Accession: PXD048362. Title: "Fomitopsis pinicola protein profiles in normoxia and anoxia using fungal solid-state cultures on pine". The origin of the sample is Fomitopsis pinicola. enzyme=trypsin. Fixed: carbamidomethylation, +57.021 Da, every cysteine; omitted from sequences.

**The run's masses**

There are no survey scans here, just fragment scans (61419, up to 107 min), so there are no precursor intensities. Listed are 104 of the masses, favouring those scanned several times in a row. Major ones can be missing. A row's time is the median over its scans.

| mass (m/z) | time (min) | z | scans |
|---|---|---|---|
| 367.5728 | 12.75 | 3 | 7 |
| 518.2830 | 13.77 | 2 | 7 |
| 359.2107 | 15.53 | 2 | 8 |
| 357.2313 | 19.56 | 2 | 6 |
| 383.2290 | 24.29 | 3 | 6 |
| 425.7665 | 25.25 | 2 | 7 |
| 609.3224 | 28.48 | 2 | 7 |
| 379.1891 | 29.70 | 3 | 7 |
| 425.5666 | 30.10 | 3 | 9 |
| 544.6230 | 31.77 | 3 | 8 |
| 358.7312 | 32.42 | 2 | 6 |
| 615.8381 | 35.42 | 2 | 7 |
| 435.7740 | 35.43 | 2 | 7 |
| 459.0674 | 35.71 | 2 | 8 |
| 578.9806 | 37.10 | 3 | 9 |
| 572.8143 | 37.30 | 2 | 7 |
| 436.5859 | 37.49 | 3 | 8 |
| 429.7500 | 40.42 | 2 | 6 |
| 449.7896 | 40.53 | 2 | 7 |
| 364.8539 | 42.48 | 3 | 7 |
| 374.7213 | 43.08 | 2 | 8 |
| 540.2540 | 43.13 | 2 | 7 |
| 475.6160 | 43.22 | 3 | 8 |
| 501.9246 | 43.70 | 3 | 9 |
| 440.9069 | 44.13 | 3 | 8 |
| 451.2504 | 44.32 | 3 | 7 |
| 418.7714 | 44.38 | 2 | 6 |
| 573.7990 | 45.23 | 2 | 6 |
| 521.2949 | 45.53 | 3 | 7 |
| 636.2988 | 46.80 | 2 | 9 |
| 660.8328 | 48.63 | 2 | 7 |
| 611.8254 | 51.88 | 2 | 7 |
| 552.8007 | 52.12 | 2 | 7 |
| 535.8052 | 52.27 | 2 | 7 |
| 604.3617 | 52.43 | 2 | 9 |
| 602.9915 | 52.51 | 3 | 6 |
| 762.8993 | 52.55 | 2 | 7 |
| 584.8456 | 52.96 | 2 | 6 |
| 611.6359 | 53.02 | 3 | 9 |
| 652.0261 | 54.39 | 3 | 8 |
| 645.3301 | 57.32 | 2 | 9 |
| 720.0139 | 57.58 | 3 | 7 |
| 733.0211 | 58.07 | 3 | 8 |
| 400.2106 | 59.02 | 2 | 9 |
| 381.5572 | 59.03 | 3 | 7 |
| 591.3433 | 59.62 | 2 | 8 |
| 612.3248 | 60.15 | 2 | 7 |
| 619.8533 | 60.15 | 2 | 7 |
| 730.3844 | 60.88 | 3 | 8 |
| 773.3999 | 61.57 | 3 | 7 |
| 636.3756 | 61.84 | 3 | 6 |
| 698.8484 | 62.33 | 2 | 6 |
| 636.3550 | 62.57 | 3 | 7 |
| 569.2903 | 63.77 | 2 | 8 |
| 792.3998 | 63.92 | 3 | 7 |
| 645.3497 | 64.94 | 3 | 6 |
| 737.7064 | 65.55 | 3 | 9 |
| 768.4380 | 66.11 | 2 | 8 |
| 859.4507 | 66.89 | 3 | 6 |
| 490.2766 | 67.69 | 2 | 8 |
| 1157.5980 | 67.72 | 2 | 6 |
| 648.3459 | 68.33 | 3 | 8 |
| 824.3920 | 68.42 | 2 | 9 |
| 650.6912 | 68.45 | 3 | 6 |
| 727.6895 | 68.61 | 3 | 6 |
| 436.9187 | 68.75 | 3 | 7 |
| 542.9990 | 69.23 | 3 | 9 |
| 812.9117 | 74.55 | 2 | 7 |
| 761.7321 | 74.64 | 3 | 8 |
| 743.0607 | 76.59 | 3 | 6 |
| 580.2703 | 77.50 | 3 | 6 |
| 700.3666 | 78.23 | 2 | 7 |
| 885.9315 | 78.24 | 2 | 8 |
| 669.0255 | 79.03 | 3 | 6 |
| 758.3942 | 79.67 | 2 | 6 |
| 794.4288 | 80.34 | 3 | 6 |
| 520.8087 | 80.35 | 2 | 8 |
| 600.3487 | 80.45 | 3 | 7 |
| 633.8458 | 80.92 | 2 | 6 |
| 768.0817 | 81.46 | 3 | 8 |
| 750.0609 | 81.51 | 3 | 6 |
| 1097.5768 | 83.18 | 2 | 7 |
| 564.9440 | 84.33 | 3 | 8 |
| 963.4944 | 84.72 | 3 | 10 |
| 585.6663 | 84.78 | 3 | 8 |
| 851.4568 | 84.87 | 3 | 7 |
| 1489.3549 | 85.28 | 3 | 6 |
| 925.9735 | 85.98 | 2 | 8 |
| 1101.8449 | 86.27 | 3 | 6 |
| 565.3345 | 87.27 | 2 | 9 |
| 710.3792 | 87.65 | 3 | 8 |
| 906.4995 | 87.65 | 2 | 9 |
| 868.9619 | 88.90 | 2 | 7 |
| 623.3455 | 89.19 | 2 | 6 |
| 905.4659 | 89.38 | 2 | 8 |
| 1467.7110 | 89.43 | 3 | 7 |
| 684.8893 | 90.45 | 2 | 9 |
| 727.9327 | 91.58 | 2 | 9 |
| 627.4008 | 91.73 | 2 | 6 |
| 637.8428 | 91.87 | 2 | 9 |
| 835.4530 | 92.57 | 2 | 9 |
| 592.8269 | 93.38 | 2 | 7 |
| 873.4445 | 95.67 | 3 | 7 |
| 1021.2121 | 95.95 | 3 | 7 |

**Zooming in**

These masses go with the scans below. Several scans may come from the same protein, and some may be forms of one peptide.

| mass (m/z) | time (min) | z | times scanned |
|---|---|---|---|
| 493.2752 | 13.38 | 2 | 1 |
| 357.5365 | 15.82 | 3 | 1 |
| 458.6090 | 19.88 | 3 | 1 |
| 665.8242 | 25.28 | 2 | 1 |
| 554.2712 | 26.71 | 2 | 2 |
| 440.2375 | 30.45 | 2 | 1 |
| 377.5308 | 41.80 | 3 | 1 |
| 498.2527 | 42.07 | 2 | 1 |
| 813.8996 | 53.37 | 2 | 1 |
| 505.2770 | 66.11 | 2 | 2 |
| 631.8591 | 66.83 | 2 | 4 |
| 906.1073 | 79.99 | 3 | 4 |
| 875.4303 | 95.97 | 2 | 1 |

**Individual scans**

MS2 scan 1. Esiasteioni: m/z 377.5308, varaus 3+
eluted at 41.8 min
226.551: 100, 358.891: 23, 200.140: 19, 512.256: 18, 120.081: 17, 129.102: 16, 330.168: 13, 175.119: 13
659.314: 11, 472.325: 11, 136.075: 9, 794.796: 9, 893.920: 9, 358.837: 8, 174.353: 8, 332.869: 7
Annotation: 175.119: y1 +R; 512.256: y4 +HAE; 659.314: y5 +F; 330.168: y5(2+); 200.140: a2; 120.081: F immonium
Peptide candidates: {"LNLMFHAER": "80%"}
Source protein: HSF-type DNA-binding domain-containing protein (FOMPIDRAFT_1134545, S8EXQ7, Fomitopsis schrenkii), if the peptide is right

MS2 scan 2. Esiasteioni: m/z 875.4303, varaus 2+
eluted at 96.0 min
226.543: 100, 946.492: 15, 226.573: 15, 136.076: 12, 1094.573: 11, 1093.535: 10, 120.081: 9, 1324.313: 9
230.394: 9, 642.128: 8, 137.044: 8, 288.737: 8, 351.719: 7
Annotation: 946.492: y10; 1093.535: y11 +F; 120.081: F immonium
Peptide candidates: {"EGLEDLFATAGDDGLVK": "60%"}
Source protein: Probable cytosolic iron-sulfur protein assembly protein 1 (CIA1, S8DXS6, Fomitopsis schrenkii), if the peptide is right

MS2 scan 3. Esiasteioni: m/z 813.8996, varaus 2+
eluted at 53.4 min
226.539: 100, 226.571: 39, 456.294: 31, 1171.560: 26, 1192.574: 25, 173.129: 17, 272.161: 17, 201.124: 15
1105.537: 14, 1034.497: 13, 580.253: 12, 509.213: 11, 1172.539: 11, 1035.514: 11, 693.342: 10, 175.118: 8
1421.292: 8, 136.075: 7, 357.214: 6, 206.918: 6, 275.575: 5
Annotation: 175.118: y1 +R; 509.213: y4 +SCS; 580.253: y5 +A; 693.342: y6 +L; 1034.497: y10; 1105.537: y11 +A; 1192.574: y12 +S; 201.124: b2 +SI; 272.161: b3 +A; 173.129: a2; 136.075: Y immonium
Peptide candidates: {"SIAYSAGGNLLASCSR": "99%"}
Source protein: Probable cytosolic iron-sulfur protein assembly protein 1 (CIA1, S8DXS6, Fomitopsis schrenkii)

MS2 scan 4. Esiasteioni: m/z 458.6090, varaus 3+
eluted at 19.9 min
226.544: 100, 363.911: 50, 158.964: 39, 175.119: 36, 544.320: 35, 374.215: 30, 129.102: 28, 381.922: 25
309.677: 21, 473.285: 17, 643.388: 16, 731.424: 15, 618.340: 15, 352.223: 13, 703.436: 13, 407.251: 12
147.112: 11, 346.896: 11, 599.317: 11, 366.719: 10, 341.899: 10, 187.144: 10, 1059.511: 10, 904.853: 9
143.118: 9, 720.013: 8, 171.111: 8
Annotation: 175.119: y1 +R; 374.215: y4 +GAA; 473.285: y5 +V; 544.320: y6 +A; 643.388: y7 +V; 407.251: b3 +IRH; 618.340: b6 +PGG; 309.677: b6(2+); 731.424: b7 +I; 703.436: a7
Peptide candidates: {"IRHPGGIVAVGAAR": "99%"}
Source protein: DUF453-domain-containing protein (FOMPIDRAFT_1029683, S8FJW0, Fomitopsis schrenkii)

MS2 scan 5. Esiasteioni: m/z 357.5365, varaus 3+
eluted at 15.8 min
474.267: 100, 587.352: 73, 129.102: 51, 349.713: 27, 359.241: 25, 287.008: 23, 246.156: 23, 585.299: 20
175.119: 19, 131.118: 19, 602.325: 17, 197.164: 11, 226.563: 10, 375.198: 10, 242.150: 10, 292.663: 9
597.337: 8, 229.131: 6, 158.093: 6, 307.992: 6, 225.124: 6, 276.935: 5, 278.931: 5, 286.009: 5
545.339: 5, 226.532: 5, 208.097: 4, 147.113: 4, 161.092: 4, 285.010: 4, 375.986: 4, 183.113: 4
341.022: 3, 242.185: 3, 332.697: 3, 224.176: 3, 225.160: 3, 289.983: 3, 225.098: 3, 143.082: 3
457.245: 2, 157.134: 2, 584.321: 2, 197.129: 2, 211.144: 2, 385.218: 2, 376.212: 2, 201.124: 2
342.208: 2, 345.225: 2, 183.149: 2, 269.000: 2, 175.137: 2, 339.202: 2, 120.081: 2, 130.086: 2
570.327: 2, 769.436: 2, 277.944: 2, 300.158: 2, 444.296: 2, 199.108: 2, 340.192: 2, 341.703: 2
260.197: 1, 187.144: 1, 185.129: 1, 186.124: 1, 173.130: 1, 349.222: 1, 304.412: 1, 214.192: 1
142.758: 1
Annotation: 175.119: y1 +R; 246.156: y2 +A; 345.225: y3 +V; 444.296: y4 +V; 545.339: y5 +T; 341.703: y6(2+) +H; 769.436: y7 +S; 385.218: y7(2+); 158.093: y1-NH3; 229.131: y2-NH3; 332.697: y6-H2O(2+); 376.212: y7-H2O(2+); 161.092: a2
Peptide candidates: {"STLSHTVVAR": "90%"}
Source protein: Probable cytosolic iron-sulfur protein assembly protein 1 (CIA1, S8DXS6, Fomitopsis schrenkii)

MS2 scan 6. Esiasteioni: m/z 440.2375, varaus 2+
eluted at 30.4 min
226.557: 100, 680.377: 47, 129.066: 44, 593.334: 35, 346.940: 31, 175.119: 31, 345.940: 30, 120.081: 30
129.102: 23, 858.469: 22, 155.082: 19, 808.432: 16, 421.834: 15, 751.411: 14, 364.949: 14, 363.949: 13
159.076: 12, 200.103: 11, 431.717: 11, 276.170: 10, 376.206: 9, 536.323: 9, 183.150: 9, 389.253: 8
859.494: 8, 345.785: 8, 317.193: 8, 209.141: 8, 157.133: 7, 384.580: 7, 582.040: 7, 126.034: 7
Annotation: 175.119: y1 +R; 276.170: y2 +T; 389.253: y3 +L; 536.323: y4 +F; 593.334: y5 +G; 680.377: y6 +S; 751.411: y7 +A; 376.206: y7(2+); 808.432: y8 +G; 129.066: b2 +AG; 200.103: b3 +A; 431.717: p-NH3(2+); 159.076: internal AS; 120.081: F immonium
Peptide candidates: {"AGASGFLTR": "99%"}
Source protein: Uncharacterized protein (FOMPIDRAFT_1022051, S8EKK7, Fomitopsis schrenkii)

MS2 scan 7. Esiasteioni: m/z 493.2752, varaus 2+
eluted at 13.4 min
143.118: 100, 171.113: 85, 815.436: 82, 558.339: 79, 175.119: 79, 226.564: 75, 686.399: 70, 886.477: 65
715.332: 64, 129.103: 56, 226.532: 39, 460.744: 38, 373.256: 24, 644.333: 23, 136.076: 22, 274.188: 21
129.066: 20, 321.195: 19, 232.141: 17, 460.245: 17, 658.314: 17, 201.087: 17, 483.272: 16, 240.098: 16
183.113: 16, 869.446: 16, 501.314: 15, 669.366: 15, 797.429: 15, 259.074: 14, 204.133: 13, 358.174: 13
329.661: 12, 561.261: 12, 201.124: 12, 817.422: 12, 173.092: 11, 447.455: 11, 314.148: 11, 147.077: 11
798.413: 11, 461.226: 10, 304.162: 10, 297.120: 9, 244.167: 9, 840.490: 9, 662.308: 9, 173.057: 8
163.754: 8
Annotation: 175.119: y1 +R; 274.188: y2 +V; 373.256: y3 +V; 501.314: y4 +Q; 558.339: y5 +G; 686.399: y6 +Q; 815.436: y7 +E; 886.477: y8 +A; 171.113: b2 +VA; 669.366: y6-NH3; 797.429: y7-H2O; 798.413: y7-NH3; 869.446: y8-NH3; 143.118: a2; 173.092: internal AE-CO; 201.087: internal AE; 314.148: internal QGQ
Peptide candidates: {"VAEQGQVVR": "99%"}
Source protein: methionine--tRNA ligase (DAEQUDRAFT_721654, A0A165TKU4, Daedalea quercina)

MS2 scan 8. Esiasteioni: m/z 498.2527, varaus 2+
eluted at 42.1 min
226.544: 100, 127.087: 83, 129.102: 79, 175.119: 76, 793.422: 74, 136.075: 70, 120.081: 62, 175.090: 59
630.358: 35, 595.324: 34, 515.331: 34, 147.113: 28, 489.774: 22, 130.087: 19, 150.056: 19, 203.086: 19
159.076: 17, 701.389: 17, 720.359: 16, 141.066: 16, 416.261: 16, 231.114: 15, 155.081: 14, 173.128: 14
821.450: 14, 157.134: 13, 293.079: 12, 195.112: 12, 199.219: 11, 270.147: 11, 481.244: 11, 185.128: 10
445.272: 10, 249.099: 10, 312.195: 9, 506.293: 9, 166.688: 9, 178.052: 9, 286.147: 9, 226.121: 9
Annotation: 175.119: y1 +R; 416.261: y3 +IQ; 515.331: y4 +V; 630.358: y5 +D; 793.422: y6 +Y; 203.086: b2 +AM; 175.090: a2; 136.075: Y immonium
Peptide candidates: {"AMYDVIQR": "99%"}
Source protein: HSF-type DNA-binding domain-containing protein (FOMPIDRAFT_1134545, S8EXQ7, Fomitopsis schrenkii)

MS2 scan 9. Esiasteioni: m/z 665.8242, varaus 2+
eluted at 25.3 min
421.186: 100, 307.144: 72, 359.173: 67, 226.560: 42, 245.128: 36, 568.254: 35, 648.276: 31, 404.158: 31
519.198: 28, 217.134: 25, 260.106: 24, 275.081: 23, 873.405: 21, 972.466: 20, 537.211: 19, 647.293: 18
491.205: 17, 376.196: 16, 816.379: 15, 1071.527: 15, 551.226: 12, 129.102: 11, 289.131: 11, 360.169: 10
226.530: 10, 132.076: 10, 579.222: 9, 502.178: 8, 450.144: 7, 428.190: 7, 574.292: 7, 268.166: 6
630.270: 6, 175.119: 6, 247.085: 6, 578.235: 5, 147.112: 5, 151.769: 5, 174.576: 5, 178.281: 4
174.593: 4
Annotation: 175.119: y1 +R; 360.169: y6(2+); 816.379: y7 +P; 873.405: y8 +G; 972.466: y9 +V; 1071.527: y10 +V; 260.106: b2 +VC; 359.173: b3 +V
Peptide candidates: {"VCVVGPASEEQR": "99%"}
Source protein: DUF453-domain-containing protein (FOMPIDRAFT_1029683, S8FJW0, Fomitopsis schrenkii)

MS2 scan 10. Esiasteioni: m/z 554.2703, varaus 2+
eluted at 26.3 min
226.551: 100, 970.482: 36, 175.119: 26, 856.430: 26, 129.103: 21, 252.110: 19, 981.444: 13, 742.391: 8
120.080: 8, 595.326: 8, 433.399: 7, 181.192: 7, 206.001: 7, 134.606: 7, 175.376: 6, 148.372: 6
Annotation: 175.119: y1 +R; 595.326: y5; 742.391: y6 +F; 856.430: y7 +N; 970.482: y8 +N; 252.110: b2 +HN; 120.080: F immonium
Peptide candidates: {"HNNFSSFVR": "99%"}
Source protein: HSF-type DNA-binding domain-containing protein (FOMPIDRAFT_1134545, S8EXQ7, Fomitopsis schrenkii)

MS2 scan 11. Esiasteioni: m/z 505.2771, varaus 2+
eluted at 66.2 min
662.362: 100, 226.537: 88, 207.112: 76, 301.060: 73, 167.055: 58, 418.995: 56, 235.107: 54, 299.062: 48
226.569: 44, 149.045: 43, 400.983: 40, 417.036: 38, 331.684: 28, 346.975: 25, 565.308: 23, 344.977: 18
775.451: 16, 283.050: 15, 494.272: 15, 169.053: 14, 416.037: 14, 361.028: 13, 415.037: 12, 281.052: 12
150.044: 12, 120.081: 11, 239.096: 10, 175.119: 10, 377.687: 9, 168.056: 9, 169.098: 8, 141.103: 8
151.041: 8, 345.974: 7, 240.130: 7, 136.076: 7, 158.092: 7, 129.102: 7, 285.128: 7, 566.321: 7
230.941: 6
Annotation: 175.119: y1 +R; 494.272: y4 +AFT; 565.308: y5 +A; 662.362: y6 +P; 331.684: y6(2+); 775.451: y7 +L; 235.107: b2 +SF; 158.092: y1-NH3; 207.112: a2; 120.081: F immonium
Peptide candidates: {"SFLPAAFTR": "99%"}
Source protein: Very-long-chain (3R)-3-hydroxyacyl-CoA dehydratase (FOMPIDRAFT_1021776, S8EH73, Fomitopsis schrenkii)

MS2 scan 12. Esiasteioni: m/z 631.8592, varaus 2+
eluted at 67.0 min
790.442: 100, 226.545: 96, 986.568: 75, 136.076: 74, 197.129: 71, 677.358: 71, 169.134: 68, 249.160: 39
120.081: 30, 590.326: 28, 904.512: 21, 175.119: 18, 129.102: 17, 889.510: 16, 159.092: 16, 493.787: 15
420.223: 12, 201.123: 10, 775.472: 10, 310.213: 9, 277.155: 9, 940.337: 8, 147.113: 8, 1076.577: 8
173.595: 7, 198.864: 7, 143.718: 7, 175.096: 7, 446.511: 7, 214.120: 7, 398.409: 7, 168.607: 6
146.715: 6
Annotation: 175.119: y1 +R; 420.223: y4 +SSA; 590.326: y6 +GL; 677.358: y7 +S; 790.442: y8 +I; 889.510: y9 +V; 986.568: y10 +P; 493.787: y10(2+); 277.155: b2 +YL; 249.160: a2; 169.134: internal PV-CO; 197.129: internal PV; 201.123: internal IS; 310.213: internal LPV; 136.076: Y immonium
Peptide candidates: {"YLPVISGLSSAR": "99%"}
Source protein: Very-long-chain (3R)-3-hydroxyacyl-CoA dehydratase (FOMPIDRAFT_1021776, S8EH73, Fomitopsis schrenkii)

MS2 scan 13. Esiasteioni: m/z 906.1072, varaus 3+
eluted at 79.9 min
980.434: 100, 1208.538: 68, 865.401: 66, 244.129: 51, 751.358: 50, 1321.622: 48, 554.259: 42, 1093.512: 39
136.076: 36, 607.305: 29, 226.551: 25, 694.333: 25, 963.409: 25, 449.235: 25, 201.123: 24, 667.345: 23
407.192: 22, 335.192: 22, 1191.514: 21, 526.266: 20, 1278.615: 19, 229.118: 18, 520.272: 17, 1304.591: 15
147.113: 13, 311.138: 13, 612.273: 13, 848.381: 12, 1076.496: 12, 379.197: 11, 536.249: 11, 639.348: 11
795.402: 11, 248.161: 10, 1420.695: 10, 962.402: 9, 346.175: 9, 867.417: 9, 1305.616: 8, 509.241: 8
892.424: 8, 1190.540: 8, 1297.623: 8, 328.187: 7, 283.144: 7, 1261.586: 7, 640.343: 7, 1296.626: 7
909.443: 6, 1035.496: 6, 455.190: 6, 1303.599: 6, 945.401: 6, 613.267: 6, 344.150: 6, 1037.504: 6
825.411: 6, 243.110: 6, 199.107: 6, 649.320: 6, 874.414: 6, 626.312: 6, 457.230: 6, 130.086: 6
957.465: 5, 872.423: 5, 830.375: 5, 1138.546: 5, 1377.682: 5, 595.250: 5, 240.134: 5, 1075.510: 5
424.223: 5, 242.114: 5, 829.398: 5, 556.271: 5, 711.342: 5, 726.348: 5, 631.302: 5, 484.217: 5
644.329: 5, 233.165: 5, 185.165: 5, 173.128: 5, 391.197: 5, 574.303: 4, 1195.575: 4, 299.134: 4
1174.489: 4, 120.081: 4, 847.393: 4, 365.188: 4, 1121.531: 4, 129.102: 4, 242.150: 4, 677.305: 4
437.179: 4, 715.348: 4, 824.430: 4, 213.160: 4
Annotation: no assignments
Peptide candidates: unknown

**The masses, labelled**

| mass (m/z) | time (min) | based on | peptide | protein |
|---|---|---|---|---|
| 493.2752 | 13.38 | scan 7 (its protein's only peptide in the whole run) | VAEQGQVVR | methionine--tRNA ligase (A0A165TKU4) (rests on one peptide) |
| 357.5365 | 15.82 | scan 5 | STLSHTVVAR | CIA1 |
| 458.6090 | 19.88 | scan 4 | IRHPGGIVAVGAAR | DUF453-domain-containing protein (S8FJW0) |
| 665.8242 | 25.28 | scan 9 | VCVVGPASEEQR | DUF453-domain-containing protein (S8FJW0) |
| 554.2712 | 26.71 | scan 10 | HNNFSSFVR | HSF-type DNA-binding domain-containing protein (S8EXQ7) |
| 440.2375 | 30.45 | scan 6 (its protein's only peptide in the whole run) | AGASGFLTR | Uncharacterized protein (S8EKK7) (rests on one peptide) |
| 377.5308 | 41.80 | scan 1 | LNLMFHAER (uncertain) | HSF-type DNA-binding domain-containing protein (S8EXQ7), if the peptide is right |
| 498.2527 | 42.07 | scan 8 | AMYDVIQR | HSF-type DNA-binding domain-containing protein (S8EXQ7) |
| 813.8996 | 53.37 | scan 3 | SIAYSAGGNLLASCSR | CIA1 |
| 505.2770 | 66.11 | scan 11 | SFLPAAFTR | Very-long-chain (3R)-3-hydroxyacyl-CoA dehydratase (S8EH73) |
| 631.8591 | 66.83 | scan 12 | YLPVISGLSSAR | Very-long-chain (3R)-3-hydroxyacyl-CoA dehydratase (S8EH73) |
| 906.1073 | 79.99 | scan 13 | unlabelled | - |
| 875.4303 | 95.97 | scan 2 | EGLEDLFATAGDDGLVK (uncertain) | CIA1, if the peptide is right |

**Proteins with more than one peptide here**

- Scans 3 and 5: 2 peptides of Probable cytosolic iron-sulfur protein assembly protein 1 (CIA1, S8DXS6, Fomitopsis schrenkii). These scans cover residues 135-150 and 316-325 of its 367 residues. Scan 2 may belong here too.
- Scans 4 and 9: 2 peptides of DUF453-domain-containing protein (FOMPIDRAFT_1029683, S8FJW0, Fomitopsis schrenkii). These scans cover residues 75-86 and 358-371 of its 395 residues.
- Scans 8 and 10: 2 peptides of HSF-type DNA-binding domain-containing protein (FOMPIDRAFT_1134545, S8EXQ7, Fomitopsis schrenkii). These scans cover residues 256-264 and 363-370 of its 619 residues. Scan 1 may belong here too.
- Scans 11 and 12: 2 peptides of Very-long-chain (3R)-3-hydroxyacyl-CoA dehydratase (FOMPIDRAFT_1021776, S8EH73, Fomitopsis schrenkii). These scans cover residues 60-80 of its 299 residues.